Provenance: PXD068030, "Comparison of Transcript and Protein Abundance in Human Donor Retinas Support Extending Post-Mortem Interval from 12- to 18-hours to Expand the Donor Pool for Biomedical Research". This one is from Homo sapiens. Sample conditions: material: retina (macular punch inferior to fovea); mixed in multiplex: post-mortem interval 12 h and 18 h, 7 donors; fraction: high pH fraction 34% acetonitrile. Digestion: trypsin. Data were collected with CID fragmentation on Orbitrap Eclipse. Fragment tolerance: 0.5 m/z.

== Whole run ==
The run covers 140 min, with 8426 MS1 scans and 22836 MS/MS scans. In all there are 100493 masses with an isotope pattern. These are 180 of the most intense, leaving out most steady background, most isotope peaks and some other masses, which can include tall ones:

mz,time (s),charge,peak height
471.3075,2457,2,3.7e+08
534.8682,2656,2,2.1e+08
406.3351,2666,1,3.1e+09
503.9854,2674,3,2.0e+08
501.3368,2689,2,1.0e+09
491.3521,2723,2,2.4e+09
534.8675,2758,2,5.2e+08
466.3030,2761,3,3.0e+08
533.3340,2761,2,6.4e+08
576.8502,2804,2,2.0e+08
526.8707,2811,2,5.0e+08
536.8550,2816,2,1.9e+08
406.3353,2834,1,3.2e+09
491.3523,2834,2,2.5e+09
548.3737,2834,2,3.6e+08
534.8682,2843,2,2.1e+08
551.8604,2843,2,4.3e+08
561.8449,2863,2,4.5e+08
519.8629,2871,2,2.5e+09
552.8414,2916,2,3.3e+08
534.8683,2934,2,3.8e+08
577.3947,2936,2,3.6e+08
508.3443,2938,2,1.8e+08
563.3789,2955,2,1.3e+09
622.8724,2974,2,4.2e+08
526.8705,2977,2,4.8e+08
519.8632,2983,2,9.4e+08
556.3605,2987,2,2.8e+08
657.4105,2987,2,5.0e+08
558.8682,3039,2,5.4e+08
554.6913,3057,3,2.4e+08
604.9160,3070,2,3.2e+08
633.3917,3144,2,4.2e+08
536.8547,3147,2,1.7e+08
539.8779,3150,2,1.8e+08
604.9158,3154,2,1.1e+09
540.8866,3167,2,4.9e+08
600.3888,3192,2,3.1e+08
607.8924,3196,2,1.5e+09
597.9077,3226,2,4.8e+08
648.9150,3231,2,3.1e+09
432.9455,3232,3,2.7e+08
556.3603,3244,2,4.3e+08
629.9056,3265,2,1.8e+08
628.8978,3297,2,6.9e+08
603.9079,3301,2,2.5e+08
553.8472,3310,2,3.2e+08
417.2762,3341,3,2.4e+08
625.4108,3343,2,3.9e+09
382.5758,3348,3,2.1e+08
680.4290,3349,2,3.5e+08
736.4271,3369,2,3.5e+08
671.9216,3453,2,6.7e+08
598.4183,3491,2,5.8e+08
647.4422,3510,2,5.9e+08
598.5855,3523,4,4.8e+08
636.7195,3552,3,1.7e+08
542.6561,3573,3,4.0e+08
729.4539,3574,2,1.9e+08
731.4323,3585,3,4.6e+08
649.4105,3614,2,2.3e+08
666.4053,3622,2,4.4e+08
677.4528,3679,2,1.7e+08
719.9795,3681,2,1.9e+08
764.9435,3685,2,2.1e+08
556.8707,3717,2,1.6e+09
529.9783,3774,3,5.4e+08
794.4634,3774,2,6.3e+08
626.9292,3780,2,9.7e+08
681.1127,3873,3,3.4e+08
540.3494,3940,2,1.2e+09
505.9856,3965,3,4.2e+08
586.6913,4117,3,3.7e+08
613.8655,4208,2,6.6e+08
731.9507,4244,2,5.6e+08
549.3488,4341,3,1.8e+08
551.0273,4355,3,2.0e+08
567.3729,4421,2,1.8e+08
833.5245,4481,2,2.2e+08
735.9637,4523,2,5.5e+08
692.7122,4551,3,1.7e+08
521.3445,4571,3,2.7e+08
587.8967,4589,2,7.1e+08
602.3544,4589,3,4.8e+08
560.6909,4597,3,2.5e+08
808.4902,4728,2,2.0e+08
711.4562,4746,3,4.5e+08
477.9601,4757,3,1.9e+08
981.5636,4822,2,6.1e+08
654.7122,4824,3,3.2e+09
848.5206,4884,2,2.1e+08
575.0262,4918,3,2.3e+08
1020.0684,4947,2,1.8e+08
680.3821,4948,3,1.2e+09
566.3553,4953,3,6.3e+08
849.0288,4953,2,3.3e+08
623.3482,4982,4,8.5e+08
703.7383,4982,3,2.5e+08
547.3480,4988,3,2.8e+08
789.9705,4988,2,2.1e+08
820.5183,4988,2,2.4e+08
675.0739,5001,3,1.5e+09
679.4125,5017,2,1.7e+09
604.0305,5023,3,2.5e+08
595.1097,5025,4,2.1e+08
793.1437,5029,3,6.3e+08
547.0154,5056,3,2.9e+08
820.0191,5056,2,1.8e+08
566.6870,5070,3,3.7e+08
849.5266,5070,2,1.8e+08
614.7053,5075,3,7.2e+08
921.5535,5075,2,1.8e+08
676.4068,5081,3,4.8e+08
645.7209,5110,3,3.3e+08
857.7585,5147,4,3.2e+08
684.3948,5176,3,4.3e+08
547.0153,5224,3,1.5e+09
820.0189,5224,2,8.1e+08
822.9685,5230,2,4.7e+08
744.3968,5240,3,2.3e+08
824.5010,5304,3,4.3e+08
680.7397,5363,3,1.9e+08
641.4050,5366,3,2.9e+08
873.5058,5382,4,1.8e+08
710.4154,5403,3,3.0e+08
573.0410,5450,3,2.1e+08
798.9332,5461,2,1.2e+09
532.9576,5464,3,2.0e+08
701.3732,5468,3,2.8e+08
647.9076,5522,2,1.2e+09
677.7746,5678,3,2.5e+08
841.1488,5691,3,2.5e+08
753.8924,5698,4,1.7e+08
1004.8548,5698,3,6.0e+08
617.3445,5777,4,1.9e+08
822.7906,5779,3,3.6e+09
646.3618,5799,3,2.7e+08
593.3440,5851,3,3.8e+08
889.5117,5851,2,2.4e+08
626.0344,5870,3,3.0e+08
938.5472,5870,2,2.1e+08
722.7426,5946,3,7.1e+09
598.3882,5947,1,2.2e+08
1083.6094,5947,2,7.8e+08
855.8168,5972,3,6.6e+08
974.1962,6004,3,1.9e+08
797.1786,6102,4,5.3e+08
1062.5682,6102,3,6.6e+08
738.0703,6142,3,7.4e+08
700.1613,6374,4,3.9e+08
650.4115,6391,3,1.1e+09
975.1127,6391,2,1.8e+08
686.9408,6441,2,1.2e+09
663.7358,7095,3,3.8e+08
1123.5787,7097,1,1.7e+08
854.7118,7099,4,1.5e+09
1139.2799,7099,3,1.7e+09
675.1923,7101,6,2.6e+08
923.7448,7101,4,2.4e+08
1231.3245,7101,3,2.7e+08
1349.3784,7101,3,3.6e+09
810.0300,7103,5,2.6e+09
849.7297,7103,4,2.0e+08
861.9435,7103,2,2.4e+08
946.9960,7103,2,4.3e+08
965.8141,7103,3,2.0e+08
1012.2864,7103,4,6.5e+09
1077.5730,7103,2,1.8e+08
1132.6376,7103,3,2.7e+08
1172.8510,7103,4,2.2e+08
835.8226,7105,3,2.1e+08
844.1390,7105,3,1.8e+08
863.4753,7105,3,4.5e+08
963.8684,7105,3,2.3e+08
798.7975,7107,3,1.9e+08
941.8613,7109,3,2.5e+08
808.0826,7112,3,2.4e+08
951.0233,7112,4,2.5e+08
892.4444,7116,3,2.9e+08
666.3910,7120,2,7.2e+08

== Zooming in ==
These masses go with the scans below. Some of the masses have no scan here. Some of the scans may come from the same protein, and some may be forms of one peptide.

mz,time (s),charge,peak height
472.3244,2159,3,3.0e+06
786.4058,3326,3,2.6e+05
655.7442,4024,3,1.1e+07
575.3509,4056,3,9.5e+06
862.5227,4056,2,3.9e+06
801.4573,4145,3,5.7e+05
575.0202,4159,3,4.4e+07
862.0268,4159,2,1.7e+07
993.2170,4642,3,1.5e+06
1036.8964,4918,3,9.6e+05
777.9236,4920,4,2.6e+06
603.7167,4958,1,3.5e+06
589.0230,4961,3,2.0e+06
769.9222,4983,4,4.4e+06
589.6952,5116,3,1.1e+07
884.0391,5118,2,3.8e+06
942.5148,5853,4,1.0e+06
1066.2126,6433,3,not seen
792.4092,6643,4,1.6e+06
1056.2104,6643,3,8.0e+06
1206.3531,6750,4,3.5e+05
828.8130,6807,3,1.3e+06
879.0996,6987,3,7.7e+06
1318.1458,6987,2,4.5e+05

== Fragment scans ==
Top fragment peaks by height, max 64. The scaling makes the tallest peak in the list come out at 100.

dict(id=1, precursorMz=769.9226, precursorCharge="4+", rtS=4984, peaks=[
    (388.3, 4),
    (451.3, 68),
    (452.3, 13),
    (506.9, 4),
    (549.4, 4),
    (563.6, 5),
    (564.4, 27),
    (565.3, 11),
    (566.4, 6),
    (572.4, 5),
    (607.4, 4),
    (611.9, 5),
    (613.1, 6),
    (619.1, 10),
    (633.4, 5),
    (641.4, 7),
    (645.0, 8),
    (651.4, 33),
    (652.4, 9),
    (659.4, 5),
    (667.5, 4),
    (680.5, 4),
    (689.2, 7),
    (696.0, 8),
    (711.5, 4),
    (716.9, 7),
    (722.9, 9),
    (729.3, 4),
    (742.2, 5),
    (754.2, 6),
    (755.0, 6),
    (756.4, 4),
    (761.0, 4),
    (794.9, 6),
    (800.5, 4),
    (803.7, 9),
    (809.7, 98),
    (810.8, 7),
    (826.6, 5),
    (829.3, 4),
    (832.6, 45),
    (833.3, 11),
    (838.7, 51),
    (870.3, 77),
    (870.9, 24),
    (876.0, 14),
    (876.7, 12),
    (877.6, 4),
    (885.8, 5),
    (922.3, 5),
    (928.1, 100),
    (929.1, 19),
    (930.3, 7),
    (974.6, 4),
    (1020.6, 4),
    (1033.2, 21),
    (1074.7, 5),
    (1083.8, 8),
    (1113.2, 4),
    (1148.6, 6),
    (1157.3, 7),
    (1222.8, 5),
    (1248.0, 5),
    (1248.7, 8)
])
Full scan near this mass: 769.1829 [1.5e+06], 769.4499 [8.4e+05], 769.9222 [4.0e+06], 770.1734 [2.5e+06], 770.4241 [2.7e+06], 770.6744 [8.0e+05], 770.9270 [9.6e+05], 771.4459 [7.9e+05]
Top hit: [TMTpro]-FSNDDSSSYDK[TMTpro]PITFLSLK[TMTpro] - near certain, 99%
Protein: Ral GTPase-activating protein subunit beta (RALGAPB, Q86X10)
Assigned peaks:
m/z 451.3: y1
m/z 564.4: y2
m/z 565.3: y2 isotope
m/z 633.4: y3-H2O
m/z 651.4: y3
m/z 652.4: y3 isotope
m/z 876.0: y18³⁺
m/z 876.7: y10-H2O²⁺
m/z 885.8: y10²⁺
m/z 928.1: b11²⁺
m/z 1033.2: b13²⁺
m/z 1157.3: b15²⁺
m/z 1222.8: y8

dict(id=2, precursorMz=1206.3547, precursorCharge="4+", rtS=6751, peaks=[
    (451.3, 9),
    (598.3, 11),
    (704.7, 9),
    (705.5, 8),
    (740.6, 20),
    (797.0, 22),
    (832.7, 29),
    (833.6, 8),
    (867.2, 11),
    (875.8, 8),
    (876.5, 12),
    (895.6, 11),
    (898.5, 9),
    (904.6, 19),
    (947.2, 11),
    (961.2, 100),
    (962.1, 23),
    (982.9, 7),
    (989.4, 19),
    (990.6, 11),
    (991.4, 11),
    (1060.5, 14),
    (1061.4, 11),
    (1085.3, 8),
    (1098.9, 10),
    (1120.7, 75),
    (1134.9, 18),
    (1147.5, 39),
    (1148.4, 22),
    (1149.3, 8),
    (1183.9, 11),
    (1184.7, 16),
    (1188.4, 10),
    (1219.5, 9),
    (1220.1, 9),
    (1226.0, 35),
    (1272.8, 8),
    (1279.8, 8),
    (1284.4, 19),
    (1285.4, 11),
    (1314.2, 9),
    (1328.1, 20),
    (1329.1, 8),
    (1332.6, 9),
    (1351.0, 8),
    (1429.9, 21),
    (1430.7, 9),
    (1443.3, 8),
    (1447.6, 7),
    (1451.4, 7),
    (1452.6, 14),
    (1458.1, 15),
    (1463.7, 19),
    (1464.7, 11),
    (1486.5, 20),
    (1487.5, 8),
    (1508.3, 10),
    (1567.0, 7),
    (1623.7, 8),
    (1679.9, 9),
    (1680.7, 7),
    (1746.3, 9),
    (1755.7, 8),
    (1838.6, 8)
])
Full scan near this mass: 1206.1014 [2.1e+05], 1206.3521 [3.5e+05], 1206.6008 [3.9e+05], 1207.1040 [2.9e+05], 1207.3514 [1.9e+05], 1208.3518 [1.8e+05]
Top hit: [TMTpro]-VIPTPSADHWALASGLPSYVAESGFIC[Carbamidomethyl]NIMNASADEM[Oxidation]FK[TMTpro] as its M+1 isotope - very likely, 85%
Protein: Rod cGMP-specific 3',5'-cyclic phosphodiesterase subunit beta (PDE6B, P35913)
Assigned peaks:
m/z 451.3: y1
m/z 598.3: y2
m/z 740.6: b11²⁺
m/z 797.0: b12²⁺
m/z 904.6: b15²⁺
m/z 961.2: b16²⁺
m/z 982.9: y14²⁺
m/z 989.4: y5
m/z 990.6: y5 isotope
m/z 1060.5: y6
m/z 1061.4: y6 isotope
m/z 1134.9: b19²⁺
m/z 1147.5: y7
m/z 1148.4: y7 isotope
m/z 1220.1: b21²⁺
m/z 1284.4: b22²⁺
m/z 1328.1: b23²⁺
m/z 1332.6: y9
m/z 1429.9: b25²⁺ or y37-H2O³⁺
m/z 1451.4: y23²⁺
m/z 1463.7: y10
m/z 1464.7: y10 isotope
m/z 1486.5: b26²⁺
m/z 1623.7: b28²⁺
m/z 1679.9: b29²⁺

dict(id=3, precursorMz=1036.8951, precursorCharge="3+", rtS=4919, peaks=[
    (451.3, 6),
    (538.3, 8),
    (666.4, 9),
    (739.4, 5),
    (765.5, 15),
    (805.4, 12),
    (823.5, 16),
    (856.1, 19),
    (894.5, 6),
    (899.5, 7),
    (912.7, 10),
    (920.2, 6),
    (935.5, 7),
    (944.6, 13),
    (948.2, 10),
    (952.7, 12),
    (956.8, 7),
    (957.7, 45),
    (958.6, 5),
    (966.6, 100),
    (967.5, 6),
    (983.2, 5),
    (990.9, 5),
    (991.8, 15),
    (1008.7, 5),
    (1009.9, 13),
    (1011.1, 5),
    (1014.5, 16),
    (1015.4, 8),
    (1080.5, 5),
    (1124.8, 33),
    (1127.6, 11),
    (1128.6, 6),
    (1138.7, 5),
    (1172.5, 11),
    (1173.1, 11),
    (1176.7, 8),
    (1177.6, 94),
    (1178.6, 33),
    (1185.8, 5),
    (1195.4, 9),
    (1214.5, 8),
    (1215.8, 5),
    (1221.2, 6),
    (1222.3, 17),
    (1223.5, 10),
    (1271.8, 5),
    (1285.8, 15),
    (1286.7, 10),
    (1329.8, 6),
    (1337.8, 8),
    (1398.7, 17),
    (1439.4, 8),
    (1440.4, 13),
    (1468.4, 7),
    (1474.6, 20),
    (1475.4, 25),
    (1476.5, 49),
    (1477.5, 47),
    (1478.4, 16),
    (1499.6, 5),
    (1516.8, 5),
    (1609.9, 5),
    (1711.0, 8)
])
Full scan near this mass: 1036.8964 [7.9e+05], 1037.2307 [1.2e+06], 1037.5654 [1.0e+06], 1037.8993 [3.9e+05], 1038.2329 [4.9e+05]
Top hit: [TMTpro]-MMTAC[Carbamidomethyl]DLSAITK[TMTpro]PWEVQSK[TMTpro] - near certain, 99%
Protein: Rod cGMP-specific 3',5'-cyclic phosphodiesterase subunit beta (PDE6B, P35913)
Assigned peaks:
m/z 451.3: y1
m/z 538.3: y2
m/z 666.4: y3
m/z 739.4: b4
m/z 765.5: y4
m/z 856.1: y9²⁺
m/z 894.5: y5
m/z 899.5: b5
m/z 912.7: y10²⁺
m/z 948.2: y11²⁺
m/z 957.7: b12-H2O²⁺
m/z 966.6: b12²⁺
m/z 991.8: y12²⁺
m/z 1014.5: b6
m/z 1015.4: b6 isotope
m/z 1080.5: y6
m/z 1127.6: b7
m/z 1128.6: b7 isotope
m/z 1172.5: b15²⁺
m/z 1176.7: y15-H2O²⁺
m/z 1177.6: y7
m/z 1178.6: y7 isotope
m/z 1185.8: y15²⁺
m/z 1214.5: b8
m/z 1221.2: y16²⁺
m/z 1222.3: b16²⁺
m/z 1271.8: y17²⁺
m/z 1329.8: b18²⁺
m/z 1398.7: b10
m/z 1499.6: b11
m/z 1609.9: y8
m/z 1711.0: y9

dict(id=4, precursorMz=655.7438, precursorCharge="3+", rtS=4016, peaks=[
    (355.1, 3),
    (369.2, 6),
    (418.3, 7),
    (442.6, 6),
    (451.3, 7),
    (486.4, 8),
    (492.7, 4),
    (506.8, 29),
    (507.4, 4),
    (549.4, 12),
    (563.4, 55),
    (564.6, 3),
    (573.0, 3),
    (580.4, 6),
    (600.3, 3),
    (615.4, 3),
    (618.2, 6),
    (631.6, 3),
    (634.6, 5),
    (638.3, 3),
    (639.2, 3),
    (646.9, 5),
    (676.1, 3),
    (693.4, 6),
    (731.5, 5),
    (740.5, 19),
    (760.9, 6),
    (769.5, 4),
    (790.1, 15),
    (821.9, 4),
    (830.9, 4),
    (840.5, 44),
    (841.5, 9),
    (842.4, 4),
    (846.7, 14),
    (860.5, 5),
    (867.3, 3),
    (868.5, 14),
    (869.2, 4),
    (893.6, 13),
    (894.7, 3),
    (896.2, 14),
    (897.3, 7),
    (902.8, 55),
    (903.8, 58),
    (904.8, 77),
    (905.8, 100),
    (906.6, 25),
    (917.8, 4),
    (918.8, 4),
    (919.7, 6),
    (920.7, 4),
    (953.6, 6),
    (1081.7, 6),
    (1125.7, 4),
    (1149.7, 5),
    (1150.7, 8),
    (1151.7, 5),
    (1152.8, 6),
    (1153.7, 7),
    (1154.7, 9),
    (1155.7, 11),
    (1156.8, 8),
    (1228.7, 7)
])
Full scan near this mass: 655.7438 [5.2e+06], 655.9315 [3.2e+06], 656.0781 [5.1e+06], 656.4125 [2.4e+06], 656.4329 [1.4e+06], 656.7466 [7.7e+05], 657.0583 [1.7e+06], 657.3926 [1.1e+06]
Top hit: [TMTpro]-K[TMTpro]FQIPQEVLVR - near certain, 99%
Protein: Rod cGMP-specific 3',5'-cyclic phosphodiesterase subunit beta (PDE6B, P35913)
Assigned peaks:
m/z 486.4: y4
m/z 506.8: b3²⁺
m/z 563.4: b4²⁺
m/z 615.4: y5
m/z 676.1: b6²⁺
m/z 740.5: b7²⁺
m/z 790.1: b8²⁺
m/z 840.5: y7
m/z 841.5: y7 isotope
m/z 846.7: b9²⁺
m/z 896.2: b10²⁺
m/z 953.6: y8
m/z 1081.7: y9
m/z 1125.7: b4
m/z 1228.7: y10

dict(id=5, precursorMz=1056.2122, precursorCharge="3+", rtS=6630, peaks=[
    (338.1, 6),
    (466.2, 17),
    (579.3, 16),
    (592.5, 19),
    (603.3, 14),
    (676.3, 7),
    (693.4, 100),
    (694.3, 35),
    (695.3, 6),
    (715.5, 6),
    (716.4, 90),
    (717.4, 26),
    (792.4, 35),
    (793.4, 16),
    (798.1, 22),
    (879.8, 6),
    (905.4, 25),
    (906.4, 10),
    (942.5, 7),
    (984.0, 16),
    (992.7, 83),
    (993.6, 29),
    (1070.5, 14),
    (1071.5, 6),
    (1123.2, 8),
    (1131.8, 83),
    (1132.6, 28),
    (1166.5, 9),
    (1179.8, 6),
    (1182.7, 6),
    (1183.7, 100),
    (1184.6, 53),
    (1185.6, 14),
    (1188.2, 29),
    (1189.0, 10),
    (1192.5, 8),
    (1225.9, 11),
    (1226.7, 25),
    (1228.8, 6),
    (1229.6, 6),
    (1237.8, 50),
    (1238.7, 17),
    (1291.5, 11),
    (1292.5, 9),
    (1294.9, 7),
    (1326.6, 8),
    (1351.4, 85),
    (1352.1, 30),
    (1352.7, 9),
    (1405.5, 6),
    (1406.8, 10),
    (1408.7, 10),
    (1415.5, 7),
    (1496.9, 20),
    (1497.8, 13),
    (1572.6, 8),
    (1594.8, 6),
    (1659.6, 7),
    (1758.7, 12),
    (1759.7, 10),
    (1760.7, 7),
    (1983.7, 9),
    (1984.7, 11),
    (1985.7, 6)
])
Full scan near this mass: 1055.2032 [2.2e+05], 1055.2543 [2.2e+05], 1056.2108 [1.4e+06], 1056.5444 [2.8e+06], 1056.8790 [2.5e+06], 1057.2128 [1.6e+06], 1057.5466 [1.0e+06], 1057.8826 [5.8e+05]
Top hit: [TMTpro]-ALNIPEQLPQWDMC[Carbamidomethyl]NFLVNLQYR - near certain, 99%
Protein: Lysosomal protective protein (CTSA, P10619)
Assigned peaks:
m/z 338.1: y2
m/z 466.2: y3
m/z 579.3: y4
m/z 592.5: b8²⁺
m/z 603.3: b3
m/z 676.3: y5-NH3
m/z 693.4: y5
m/z 694.3: y5 isotope
m/z 716.4: b4
m/z 717.4: b4 isotope
m/z 792.4: y6
m/z 793.4: y6 isotope
m/z 798.1: b11²⁺
m/z 879.8: y13²⁺
m/z 905.4: y7
m/z 906.4: y7 isotope
m/z 942.5: b6
m/z 992.7: y15²⁺
m/z 1070.5: b7
m/z 1071.5: b7 isotope
m/z 1131.8: b16²⁺
m/z 1166.5: y9
m/z 1183.7: b8
m/z 1184.6: b8 isotope
m/z 1188.2: b17²⁺
m/z 1225.9: y19²⁺
m/z 1228.8: b18-H2O²⁺
m/z 1237.8: b18²⁺
m/z 1294.9: b19²⁺
m/z 1326.6: y10
m/z 1351.4: b20²⁺
m/z 1408.7: b10
m/z 1415.5: b21²⁺
m/z 1496.9: b22²⁺
m/z 1572.6: y12
m/z 1594.8: b11
m/z 1758.7: y13
m/z 1759.7: y13 isotope

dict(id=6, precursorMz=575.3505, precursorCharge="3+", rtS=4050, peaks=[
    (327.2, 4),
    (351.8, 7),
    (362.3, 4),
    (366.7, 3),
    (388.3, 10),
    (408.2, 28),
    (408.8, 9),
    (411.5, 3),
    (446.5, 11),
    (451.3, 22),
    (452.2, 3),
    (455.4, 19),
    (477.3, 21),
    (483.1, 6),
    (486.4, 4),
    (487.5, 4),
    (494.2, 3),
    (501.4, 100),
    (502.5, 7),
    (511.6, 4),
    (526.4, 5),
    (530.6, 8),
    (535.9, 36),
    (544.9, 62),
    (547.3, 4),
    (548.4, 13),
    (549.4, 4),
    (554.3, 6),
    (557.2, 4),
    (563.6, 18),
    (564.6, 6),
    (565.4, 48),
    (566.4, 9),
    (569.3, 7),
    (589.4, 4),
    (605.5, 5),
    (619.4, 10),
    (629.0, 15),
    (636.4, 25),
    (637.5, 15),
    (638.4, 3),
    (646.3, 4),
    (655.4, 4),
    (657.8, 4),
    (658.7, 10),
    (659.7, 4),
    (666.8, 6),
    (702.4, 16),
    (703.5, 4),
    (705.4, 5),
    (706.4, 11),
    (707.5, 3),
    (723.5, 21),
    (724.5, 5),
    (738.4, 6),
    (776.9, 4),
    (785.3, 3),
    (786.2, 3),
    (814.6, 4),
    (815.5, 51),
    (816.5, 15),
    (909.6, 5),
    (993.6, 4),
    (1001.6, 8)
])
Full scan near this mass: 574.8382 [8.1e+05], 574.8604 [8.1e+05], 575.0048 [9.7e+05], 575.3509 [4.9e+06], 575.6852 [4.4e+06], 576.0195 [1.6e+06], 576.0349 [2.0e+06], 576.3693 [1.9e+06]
Top hit: [TMTpro]-GQVLLWSANK[TMTpro] - near certain, 99%
Protein: Rod cGMP-specific 3',5'-cyclic phosphodiesterase subunit beta (PDE6B, P35913)
Assigned peaks:
m/z 408.2: b5²⁺
m/z 451.3: y1
m/z 452.2: y1 isotope
m/z 455.4: y5²⁺
m/z 501.4: b6²⁺
m/z 535.9: b7-H2O²⁺
m/z 544.9: b7²⁺
m/z 548.4: y2-NH3
m/z 549.4: y2-NH3 isotope
m/z 565.4: y2
m/z 566.4: y2 isotope
m/z 589.4: b3
m/z 619.4: y3-NH3
m/z 636.4: y3
m/z 702.4: b4
m/z 703.5: b4 isotope
m/z 706.4: y4-NH3
m/z 707.5: y4-NH3 isotope
m/z 723.5: y4
m/z 724.5: y4 isotope
m/z 815.5: b5
m/z 816.5: b5 isotope
m/z 909.6: y5
m/z 1001.6: b6

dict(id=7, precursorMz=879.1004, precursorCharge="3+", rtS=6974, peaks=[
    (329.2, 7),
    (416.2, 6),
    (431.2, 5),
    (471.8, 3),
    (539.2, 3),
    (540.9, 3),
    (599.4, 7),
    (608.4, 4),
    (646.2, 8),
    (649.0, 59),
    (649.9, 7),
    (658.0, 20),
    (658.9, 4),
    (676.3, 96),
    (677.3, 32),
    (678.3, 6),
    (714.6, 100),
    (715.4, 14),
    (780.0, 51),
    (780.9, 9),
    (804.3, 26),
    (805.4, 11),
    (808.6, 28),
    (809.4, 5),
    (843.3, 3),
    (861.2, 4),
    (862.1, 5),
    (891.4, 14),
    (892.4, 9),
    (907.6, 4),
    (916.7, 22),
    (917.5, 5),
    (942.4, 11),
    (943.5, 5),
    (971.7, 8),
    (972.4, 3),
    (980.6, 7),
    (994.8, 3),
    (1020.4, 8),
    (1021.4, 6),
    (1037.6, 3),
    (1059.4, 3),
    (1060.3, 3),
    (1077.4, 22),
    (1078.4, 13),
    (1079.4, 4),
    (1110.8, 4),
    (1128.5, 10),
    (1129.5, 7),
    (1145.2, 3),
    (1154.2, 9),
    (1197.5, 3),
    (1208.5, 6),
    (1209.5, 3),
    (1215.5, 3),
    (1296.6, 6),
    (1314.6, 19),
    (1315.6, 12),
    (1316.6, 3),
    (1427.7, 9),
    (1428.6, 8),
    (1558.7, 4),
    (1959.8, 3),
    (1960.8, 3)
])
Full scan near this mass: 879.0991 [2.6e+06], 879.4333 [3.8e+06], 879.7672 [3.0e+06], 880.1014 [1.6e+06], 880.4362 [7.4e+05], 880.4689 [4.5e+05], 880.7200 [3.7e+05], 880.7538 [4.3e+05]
Top hit: [TMTpro]-EFFDVWSVLMGESQPYSGPR - near certain, 99%
Protein: Rod cGMP-specific 3',5'-cyclic phosphodiesterase subunit beta (PDE6B, P35913)
Assigned peaks:
m/z 329.2: y3
m/z 416.2: y4
m/z 539.2: y10²⁺
m/z 658.0: b8²⁺
m/z 676.3: y6
m/z 677.3: y6 isotope
m/z 714.6: b9²⁺
m/z 780.0: b10²⁺
m/z 804.3: y7
m/z 805.4: y7 isotope
m/z 808.6: b11²⁺
m/z 843.3: b4
m/z 891.4: y8
m/z 892.4: y8 isotope
m/z 907.6: b13-H2O²⁺
m/z 916.7: b13²⁺
m/z 942.4: b5
m/z 943.5: b5 isotope
m/z 971.7: b14-H2O²⁺
m/z 980.6: b14²⁺
m/z 1020.4: y9
m/z 1021.4: y9 isotope
m/z 1059.4: y10-H2O
m/z 1077.4: y10
m/z 1078.4: y10 isotope
m/z 1128.5: b6
m/z 1129.5: b6 isotope
m/z 1145.2: b17-H2O²⁺
m/z 1154.2: b17²⁺
m/z 1197.5: b7-H2O
m/z 1208.5: y11
m/z 1209.5: y11 isotope
m/z 1215.5: b7
m/z 1296.6: b8-H2O
m/z 1314.6: b8
m/z 1315.6: b8 isotope
m/z 1427.7: b9
m/z 1428.6: b9 isotope
m/z 1558.7: b10
m/z 1959.8: b14
m/z 1960.8: b14 isotope

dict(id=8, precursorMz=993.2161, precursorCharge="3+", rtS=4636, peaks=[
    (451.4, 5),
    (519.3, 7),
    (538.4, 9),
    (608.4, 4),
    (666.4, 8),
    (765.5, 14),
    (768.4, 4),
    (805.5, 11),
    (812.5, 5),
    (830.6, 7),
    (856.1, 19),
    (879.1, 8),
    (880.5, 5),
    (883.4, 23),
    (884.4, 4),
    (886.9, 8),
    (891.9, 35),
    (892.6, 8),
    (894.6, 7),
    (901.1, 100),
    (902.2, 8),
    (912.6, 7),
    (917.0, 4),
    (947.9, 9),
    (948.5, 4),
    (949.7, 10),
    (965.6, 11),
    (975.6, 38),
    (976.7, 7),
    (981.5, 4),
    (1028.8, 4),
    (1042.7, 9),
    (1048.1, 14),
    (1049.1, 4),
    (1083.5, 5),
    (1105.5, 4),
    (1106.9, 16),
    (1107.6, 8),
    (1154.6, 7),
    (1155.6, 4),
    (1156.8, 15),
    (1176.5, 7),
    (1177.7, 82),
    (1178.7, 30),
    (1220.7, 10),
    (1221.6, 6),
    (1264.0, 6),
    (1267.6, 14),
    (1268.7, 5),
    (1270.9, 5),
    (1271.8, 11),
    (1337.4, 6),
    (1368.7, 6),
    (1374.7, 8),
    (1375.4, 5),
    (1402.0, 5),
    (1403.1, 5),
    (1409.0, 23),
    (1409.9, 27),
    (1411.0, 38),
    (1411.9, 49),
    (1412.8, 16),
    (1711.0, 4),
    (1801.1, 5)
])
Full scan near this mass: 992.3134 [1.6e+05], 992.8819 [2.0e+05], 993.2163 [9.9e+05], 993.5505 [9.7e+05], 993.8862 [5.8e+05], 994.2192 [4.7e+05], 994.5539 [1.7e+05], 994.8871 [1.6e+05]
Against scan 3, this peptide measures about 131.04 Da lighter. Recurring here: scan 3's y4, y5, y7, y9, y9²⁺, y10²⁺, y11²⁺ and y17²⁺. Shifted by that mass: that scan's b4 to 608.4 (b3 here), b5 to 768.4 (b4 here), b6 to 883.4 (b5 here), b8 to 1083.5 (b7 here), b10 to 1267.6 (b9 here).
Top hit: [TMTpro]-MTAC[Carbamidomethyl]DLSAITK[TMTpro]PWEVQSK[TMTpro] - near certain, 99%
Protein: Rod cGMP-specific 3',5'-cyclic phosphodiesterase subunit beta (PDE6B, P35913)
Assigned peaks:
m/z 451.4: y1
m/z 519.3: b2-H2O
m/z 538.4: y2
m/z 608.4: b3
m/z 666.4: y3
m/z 765.5: y4
m/z 768.4: b4
m/z 805.5: y8²⁺
m/z 856.1: y9²⁺
m/z 883.4: b5
m/z 884.4: b5 isotope
m/z 891.9: b11-H2O²⁺
m/z 894.6: y5
m/z 901.1: b11²⁺
m/z 912.6: y10²⁺
m/z 947.9: y11²⁺
m/z 949.7: b12²⁺
m/z 1042.7: b13²⁺
m/z 1048.1: y13²⁺
m/z 1083.5: b7
m/z 1106.9: b14²⁺
m/z 1154.6: b8
m/z 1155.6: b8 isotope
m/z 1156.8: b15²⁺
m/z 1177.7: y7
m/z 1178.7: y7 isotope
m/z 1220.7: b16²⁺
m/z 1267.6: b9
m/z 1268.7: b9 isotope
m/z 1271.8: y17²⁺
m/z 1368.7: b10
m/z 1711.0: y9
m/z 1801.1: b11

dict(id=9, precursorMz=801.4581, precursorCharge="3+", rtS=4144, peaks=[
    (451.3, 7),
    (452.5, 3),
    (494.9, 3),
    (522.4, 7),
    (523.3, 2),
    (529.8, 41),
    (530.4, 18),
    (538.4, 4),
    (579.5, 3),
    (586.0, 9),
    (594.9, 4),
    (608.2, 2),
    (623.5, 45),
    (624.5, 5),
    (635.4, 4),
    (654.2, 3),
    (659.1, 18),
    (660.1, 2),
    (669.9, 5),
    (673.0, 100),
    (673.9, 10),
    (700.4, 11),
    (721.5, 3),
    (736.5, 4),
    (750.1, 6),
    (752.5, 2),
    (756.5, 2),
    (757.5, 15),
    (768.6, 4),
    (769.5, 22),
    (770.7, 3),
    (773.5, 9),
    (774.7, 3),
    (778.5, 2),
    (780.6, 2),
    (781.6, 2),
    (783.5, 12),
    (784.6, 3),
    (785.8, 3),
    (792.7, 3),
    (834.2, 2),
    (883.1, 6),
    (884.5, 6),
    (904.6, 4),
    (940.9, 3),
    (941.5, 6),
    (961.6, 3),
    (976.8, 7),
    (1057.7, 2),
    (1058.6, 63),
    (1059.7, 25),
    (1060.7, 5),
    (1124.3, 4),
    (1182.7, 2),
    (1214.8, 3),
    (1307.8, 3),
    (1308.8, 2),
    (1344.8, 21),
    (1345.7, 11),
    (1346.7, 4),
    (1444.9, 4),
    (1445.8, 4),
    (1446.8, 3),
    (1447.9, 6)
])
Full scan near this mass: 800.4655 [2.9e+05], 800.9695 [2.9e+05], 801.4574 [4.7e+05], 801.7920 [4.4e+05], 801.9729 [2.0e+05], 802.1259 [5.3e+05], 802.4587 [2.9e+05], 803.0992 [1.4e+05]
Top hit: [TMTpro]-GVHC[Carbamidomethyl]VMSLGVPGPATLAK[TMTpro] - near certain, 99%
Protein: FLYWCH family member 2 (FLYWCH2, Q96CP2)
Assigned peaks:
m/z 451.3: y1
m/z 452.5: y1 isotope
m/z 522.4: y2
m/z 523.3: y2 isotope
m/z 529.8: y8²⁺
m/z 579.5: y9²⁺
m/z 586.0: b8-H2O²⁺
m/z 623.5: b9²⁺
m/z 635.4: y3
m/z 673.0: b10²⁺
m/z 721.5: b11²⁺
m/z 736.5: y4
m/z 750.1: b12²⁺
m/z 773.5: y13²⁺
m/z 884.5: b15²⁺
m/z 904.6: y6
m/z 961.6: y7
m/z 976.8: b17²⁺
m/z 1058.6: y8
m/z 1059.7: y8 isotope
m/z 1214.8: y10
m/z 1344.8: b10
m/z 1345.7: b10 isotope

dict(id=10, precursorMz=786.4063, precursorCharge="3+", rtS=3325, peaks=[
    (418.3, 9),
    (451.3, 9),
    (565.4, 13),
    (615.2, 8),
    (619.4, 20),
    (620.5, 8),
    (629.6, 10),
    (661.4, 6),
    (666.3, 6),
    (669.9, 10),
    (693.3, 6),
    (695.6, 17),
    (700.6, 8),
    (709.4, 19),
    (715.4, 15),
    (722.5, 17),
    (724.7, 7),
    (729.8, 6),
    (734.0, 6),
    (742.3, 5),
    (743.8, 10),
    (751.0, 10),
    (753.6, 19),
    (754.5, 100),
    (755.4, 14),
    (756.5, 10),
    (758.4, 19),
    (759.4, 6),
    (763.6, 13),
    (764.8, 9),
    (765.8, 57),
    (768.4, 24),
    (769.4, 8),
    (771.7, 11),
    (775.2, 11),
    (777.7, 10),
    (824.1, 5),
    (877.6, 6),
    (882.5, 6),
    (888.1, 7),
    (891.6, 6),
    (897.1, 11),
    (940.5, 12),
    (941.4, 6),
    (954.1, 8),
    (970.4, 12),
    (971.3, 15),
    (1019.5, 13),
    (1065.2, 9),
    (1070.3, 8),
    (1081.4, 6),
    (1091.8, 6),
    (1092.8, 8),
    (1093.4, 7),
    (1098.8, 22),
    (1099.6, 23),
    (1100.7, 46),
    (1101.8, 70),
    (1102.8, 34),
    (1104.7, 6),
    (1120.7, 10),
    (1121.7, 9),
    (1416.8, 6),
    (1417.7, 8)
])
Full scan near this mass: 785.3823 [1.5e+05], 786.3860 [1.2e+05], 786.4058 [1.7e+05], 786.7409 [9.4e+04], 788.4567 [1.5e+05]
Top hit: [TMTpro]-LWSSLQTHC[Carbamidomethyl]C[Carbamidomethyl]SQNK[TMTpro] - near certain, 99%
Protein: Lysosomal protective protein (CTSA, P10619)
Assigned peaks:
m/z 418.3: b1
m/z 451.3: y1
m/z 565.4: y2
m/z 619.4: y7²⁺
m/z 629.6: b8²⁺
m/z 669.9: y8²⁺
m/z 693.3: y3
m/z 700.6: b9-H2O²⁺
m/z 709.4: b9²⁺
m/z 734.0: y9²⁺
m/z 824.1: b11-H2O²⁺
m/z 877.6: y12²⁺
m/z 888.1: b12-H2O²⁺
m/z 891.6: b5
m/z 897.1: b12²⁺
m/z 940.5: y5
m/z 941.4: y5 isotope
m/z 954.1: b13²⁺
m/z 970.4: y13²⁺
m/z 1019.5: b6
m/z 1100.7: y6
m/z 1120.7: b7
m/z 1121.7: b7 isotope
m/z 1417.7: b9

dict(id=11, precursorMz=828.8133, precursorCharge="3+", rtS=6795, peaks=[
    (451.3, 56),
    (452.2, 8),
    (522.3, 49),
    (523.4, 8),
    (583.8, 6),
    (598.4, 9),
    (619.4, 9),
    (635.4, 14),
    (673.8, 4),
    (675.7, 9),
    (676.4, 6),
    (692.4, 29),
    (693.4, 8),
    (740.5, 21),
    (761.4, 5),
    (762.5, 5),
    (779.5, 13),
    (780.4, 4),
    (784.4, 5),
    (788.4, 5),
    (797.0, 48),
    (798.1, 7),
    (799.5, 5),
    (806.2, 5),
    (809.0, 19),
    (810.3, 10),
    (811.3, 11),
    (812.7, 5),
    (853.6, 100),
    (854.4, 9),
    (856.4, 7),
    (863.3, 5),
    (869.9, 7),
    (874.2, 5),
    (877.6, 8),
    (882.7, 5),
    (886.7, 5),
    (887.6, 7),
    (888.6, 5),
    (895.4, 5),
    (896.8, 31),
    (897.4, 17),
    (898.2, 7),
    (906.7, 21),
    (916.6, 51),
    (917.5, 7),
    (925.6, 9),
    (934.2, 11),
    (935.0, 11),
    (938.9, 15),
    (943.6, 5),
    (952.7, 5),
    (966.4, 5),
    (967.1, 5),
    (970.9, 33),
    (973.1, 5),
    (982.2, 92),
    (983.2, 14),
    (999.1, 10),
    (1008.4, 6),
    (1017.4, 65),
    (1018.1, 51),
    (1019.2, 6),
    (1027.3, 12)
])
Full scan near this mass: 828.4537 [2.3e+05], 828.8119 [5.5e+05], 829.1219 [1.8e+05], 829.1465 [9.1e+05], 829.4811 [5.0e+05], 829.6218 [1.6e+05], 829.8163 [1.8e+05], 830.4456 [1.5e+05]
Top hit: [TMTpro]-QDM[Oxidation]SISLAALELLSGLAK[TMTpro] - very likely, 90%
Protein: Ral GTPase-activating protein subunit beta (RALGAPB, Q86X10)
Assigned peaks:
m/z 451.3: y1
m/z 452.2: y1 isotope
m/z 522.3: y2
m/z 523.4: y2 isotope
m/z 619.4: b9²⁺
m/z 635.4: y3
m/z 675.7: b10²⁺
m/z 692.4: y4
m/z 693.4: y4 isotope
m/z 740.5: b11²⁺
m/z 761.4: y5-H2O
m/z 779.5: y5
m/z 780.4: y5 isotope
m/z 797.0: b12²⁺
m/z 853.6: b13²⁺
m/z 895.4: b5
m/z 896.8: b14²⁺
m/z 916.6: b15-H2O²⁺
m/z 925.6: b15²⁺
m/z 982.2: b16²⁺
m/z 1017.4: b17²⁺

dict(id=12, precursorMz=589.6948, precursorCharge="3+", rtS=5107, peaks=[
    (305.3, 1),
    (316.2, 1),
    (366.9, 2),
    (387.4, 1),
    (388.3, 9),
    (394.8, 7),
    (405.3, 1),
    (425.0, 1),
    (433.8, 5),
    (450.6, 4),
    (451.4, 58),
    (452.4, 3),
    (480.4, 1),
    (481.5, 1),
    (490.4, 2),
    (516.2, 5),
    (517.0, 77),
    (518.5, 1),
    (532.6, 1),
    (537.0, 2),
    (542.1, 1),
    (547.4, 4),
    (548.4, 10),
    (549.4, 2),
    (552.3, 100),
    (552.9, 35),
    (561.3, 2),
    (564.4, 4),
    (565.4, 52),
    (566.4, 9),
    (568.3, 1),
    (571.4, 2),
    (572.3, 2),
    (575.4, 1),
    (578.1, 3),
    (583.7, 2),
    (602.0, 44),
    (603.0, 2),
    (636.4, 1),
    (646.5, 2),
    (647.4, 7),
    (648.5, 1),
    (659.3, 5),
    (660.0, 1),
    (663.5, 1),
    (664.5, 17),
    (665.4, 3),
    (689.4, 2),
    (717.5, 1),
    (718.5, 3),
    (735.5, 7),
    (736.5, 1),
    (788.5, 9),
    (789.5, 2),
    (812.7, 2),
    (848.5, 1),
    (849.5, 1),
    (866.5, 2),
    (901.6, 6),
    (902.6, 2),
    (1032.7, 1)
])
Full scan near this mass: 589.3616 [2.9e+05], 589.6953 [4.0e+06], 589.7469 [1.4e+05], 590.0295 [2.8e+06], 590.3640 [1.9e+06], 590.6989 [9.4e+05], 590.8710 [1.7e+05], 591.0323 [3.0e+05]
Top hit: [TMTpro]-DVVAVIMAVNK[TMTpro] - near certain, 99%
Protein: Rod cGMP-specific 3',5'-cyclic phosphodiesterase subunit beta (PDE6B, P35913)
Assigned peaks:
m/z 394.8: b5²⁺
m/z 433.8: y5²⁺
m/z 451.4: y1 or b6²⁺
m/z 517.0: b7²⁺
m/z 547.4: y2-H2O
m/z 548.4: y2-NH3
m/z 549.4: y2-NH3 isotope
m/z 552.3: b8²⁺
m/z 565.4: y2
m/z 566.4: y2 isotope
m/z 602.0: b9²⁺
m/z 646.5: y3-H2O
m/z 647.4: y3-NH3
m/z 648.5: y3-NH3 isotope
m/z 664.5: y3
m/z 665.4: y3 isotope
m/z 689.4: b4
m/z 718.5: y4-NH3
m/z 735.5: y4
m/z 736.5: y4 isotope
m/z 788.5: b5
m/z 789.5: b5 isotope
m/z 866.5: y5
m/z 901.6: b6
m/z 902.6: b6 isotope

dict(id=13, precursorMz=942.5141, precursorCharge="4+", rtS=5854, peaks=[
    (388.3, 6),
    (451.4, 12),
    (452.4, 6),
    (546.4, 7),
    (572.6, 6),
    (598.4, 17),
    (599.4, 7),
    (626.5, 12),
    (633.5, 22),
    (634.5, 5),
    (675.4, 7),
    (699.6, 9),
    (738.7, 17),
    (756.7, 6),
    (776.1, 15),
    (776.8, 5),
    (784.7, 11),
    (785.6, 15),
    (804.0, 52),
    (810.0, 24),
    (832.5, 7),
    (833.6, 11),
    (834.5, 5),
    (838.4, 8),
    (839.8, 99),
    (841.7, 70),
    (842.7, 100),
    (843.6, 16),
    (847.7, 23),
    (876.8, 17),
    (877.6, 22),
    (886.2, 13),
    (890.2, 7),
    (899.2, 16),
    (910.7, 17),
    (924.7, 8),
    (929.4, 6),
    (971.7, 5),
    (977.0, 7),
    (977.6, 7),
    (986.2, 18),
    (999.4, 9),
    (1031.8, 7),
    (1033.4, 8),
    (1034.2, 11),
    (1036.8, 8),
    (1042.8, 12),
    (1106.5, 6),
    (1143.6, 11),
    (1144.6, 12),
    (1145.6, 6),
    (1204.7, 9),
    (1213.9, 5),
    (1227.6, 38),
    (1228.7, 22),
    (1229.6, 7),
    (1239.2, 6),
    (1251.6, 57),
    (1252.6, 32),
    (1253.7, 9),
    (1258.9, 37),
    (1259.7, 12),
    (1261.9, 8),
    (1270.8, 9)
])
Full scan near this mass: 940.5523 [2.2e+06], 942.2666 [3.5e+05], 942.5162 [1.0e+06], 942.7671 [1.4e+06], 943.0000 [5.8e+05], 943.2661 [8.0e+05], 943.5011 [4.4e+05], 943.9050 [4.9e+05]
Top hit: [TMTpro]-FSVGFSPASEEQLSISLK[TMTpro]PYTYEFK[TMTpro] - near certain, 99%
Protein: Trafficking protein particle complex subunit 10 (TRAPPC10, P48553)
Assigned peaks:
m/z 451.4: y1
m/z 598.4: y2
m/z 599.4: y2 isotope
m/z 626.5: y7²⁺
m/z 776.1: y14³⁺
m/z 842.7: b13²⁺ or y8²⁺
m/z 886.2: b14²⁺
m/z 899.2: y9²⁺
m/z 929.4: b6
m/z 986.2: b16²⁺
m/z 999.4: y11²⁺
m/z 1042.8: y12²⁺ or b17²⁺
m/z 1227.6: y15²⁺
m/z 1251.6: y7
m/z 1252.6: y7 isotope
m/z 1258.9: b18²⁺

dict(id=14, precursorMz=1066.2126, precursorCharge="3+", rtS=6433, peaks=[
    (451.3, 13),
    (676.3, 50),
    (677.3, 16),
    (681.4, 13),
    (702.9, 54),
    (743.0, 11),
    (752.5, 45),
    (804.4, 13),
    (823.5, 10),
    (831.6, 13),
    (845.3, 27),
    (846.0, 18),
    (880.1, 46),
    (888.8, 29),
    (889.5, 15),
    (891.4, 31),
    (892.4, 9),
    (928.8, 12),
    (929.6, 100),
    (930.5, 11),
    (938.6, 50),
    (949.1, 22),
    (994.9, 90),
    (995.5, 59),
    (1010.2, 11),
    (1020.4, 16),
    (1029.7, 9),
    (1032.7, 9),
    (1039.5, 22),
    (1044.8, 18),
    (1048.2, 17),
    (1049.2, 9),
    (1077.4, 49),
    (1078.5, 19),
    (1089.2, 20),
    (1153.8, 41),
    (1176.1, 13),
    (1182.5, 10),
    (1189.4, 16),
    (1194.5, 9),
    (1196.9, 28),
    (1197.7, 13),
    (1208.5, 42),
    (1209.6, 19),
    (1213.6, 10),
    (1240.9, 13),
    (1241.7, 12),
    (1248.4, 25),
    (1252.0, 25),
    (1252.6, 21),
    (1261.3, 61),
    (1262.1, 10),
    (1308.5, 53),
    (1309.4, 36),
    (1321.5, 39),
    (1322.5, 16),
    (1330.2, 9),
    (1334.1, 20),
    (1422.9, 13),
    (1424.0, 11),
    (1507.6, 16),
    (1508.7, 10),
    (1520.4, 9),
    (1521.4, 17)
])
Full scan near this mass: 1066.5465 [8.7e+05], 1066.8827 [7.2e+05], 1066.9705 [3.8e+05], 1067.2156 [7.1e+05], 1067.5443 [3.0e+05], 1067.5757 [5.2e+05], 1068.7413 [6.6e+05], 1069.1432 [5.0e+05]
Against scan 7, this peptide measures about 561.34 Da heavier. The peaks in common include scan 7's y6, y7, y8, y9, y10 and y11. Shifted by that mass, divided by the ion's charge: scan 7's b8²⁺ to 938.6 (b10²⁺ here), b9²⁺ to 994.9 (b11²⁺ here), b11²⁺ to 1089.2 (b13²⁺ here), b14²⁺ to 1261.3 (b16²⁺ here).
Top hit: [TMTpro]-EK[TMTpro]EFFDVWSVLMGESQPYSGPR - near certain, 99%
Protein: Rod cGMP-specific 3',5'-cyclic phosphodiesterase subunit beta (PDE6B, P35913)
Assigned peaks:
m/z 676.3: y6
m/z 677.3: y6 isotope
m/z 702.9: b6²⁺
m/z 752.5: b7²⁺
m/z 804.4: y7
m/z 891.4: y8
m/z 892.4: y8 isotope
m/z 938.6: b10²⁺
m/z 994.9: b11²⁺
m/z 1020.4: y9
m/z 1077.4: y10
m/z 1078.5: y10 isotope
m/z 1089.2: b13²⁺
m/z 1153.8: b14²⁺
m/z 1208.5: y11
m/z 1209.6: y11 isotope
m/z 1261.3: b16²⁺
m/z 1321.5: y12
m/z 1322.5: y12 isotope
m/z 1507.6: y14
m/z 1508.7: y14 isotope

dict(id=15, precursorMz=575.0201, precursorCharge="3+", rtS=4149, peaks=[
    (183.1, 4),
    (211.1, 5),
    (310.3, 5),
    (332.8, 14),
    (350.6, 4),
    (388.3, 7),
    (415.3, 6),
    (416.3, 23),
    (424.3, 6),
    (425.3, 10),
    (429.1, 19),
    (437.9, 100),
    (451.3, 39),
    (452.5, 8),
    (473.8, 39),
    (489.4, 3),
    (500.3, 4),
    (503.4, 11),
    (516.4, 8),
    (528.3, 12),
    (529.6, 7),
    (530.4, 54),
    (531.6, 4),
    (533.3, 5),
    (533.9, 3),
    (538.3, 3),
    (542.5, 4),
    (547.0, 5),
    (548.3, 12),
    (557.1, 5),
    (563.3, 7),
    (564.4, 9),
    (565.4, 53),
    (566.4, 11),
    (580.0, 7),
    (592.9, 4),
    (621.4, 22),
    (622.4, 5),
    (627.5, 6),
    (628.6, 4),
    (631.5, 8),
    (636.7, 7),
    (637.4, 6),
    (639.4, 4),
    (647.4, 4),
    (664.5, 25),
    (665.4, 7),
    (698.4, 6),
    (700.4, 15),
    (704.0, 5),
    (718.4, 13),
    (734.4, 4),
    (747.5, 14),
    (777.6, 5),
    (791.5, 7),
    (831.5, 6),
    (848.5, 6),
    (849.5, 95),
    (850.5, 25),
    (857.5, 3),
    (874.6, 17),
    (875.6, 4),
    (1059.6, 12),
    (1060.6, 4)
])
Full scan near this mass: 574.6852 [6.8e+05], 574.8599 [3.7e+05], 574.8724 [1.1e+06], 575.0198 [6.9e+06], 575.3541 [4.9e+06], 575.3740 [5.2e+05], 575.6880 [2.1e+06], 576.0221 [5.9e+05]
Top hit: [TMTpro]-NVLSMPIVNK[TMTpro] - near certain, 99%
Protein: Rod cGMP-specific 3',5'-cyclic phosphodiesterase subunit beta (PDE6B, P35913) (or a close relative)
Assigned peaks:
m/z 332.8: y3²⁺
m/z 416.3: b5-H2O²⁺
m/z 425.3: b5²⁺
m/z 437.9: y5²⁺
m/z 451.3: y1
m/z 452.5: y1 isotope
m/z 473.8: b6²⁺
m/z 500.3: b2-H2O
m/z 503.4: y6²⁺
m/z 530.4: b7²⁺
m/z 547.0: y7²⁺
m/z 548.3: y2-NH3
m/z 565.4: y2
m/z 566.4: y2 isotope
m/z 580.0: b8²⁺
m/z 631.5: b3
m/z 647.4: y3-NH3
m/z 664.5: y3
m/z 665.4: y3 isotope
m/z 700.4: b4-H2O
m/z 718.4: b4
m/z 777.6: y4
m/z 831.5: b5-H2O
m/z 849.5: b5
m/z 850.5: b5 isotope
m/z 857.5: y5-NH3
m/z 874.6: y5
m/z 875.6: y5 isotope
m/z 1059.6: b7
m/z 1060.6: b7 isotope

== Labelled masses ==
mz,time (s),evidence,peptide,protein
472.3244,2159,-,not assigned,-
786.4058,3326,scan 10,[TMTpro]-LWSSLQTHC[Carbamidomethyl]C[Carbamidomethyl]SQNK[TMTpro],CTSA
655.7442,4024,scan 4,[TMTpro]-K[TMTpro]FQIPQEVLVR,PDE6B
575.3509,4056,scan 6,[TMTpro]-GQVLLWSANK[TMTpro],PDE6B
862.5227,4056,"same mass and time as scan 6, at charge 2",[TMTpro]-GQVLLWSANK[TMTpro],PDE6B
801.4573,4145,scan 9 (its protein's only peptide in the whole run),[TMTpro]-GVHC[Carbamidomethyl]VMSLGVPGPATLAK[TMTpro],FLYWCH2 (rests on one peptide)
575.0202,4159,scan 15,[TMTpro]-NVLSMPIVNK[TMTpro],PDE6B (or a close relative)
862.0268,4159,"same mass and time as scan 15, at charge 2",[TMTpro]-NVLSMPIVNK[TMTpro],PDE6B (or a close relative)
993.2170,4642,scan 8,[TMTpro]-MTAC[Carbamidomethyl]DLSAITK[TMTpro]PWEVQSK[TMTpro],PDE6B
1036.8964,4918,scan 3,[TMTpro]-MMTAC[Carbamidomethyl]DLSAITK[TMTpro]PWEVQSK[TMTpro],PDE6B
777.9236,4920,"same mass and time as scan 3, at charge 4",[TMTpro]-MMTAC[Carbamidomethyl]DLSAITK[TMTpro]PWEVQSK[TMTpro],PDE6B
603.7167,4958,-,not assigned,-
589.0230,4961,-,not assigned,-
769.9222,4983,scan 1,[TMTpro]-FSNDDSSSYDK[TMTpro]PITFLSLK[TMTpro],RALGAPB
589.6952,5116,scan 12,[TMTpro]-DVVAVIMAVNK[TMTpro],PDE6B
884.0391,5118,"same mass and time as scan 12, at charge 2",[TMTpro]-DVVAVIMAVNK[TMTpro],PDE6B
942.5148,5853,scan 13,[TMTpro]-FSVGFSPASEEQLSISLK[TMTpro]PYTYEFK[TMTpro],TRAPPC10
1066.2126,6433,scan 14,[TMTpro]-EK[TMTpro]EFFDVWSVLMGESQPYSGPR,PDE6B
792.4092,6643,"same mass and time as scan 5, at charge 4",[TMTpro]-ALNIPEQLPQWDMC[Carbamidomethyl]NFLVNLQYR,CTSA
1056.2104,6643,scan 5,[TMTpro]-ALNIPEQLPQWDMC[Carbamidomethyl]NFLVNLQYR,CTSA
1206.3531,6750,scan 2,[TMTpro]-VIPTPSADHWALASGLPSYVAESGFIC[Carbamidomethyl]NIMNASADEM[Oxidation]FK[TMTpro] as its M+1 isotope,PDE6B
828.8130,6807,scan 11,[TMTpro]-QDM[Oxidation]SISLAALELLSGLAK[TMTpro],RALGAPB
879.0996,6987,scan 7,[TMTpro]-EFFDVWSVLMGESQPYSGPR,PDE6B
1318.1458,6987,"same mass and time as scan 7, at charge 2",[TMTpro]-EFFDVWSVLMGESQPYSGPR,PDE6B

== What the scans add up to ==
- Scans 1 and 11: 2 peptides of Ral GTPase-activating protein subunit beta (RALGAPB, Q86X10). These scans cover residues 641-659 and 776-793 of its 1494 residues.
- Scans 2, 3, 4, 6, 7, 8, 12, 14 and 15: 9 peptides of Rod cGMP-specific 3',5'-cyclic phosphodiesterase subunit beta (PDE6B, P35913). These scans cover residues 185-195, 236-245, 283-304, 329-367, 382-391, 532-542 and 713-731 of its 854 residues. 1 of the peptides could also come from a close relative.
- Scans 5 and 10: 2 peptides of Lysosomal protective protein (CTSA, P10619). These scans cover residues 232-245 and 349-371 of its 480 residues.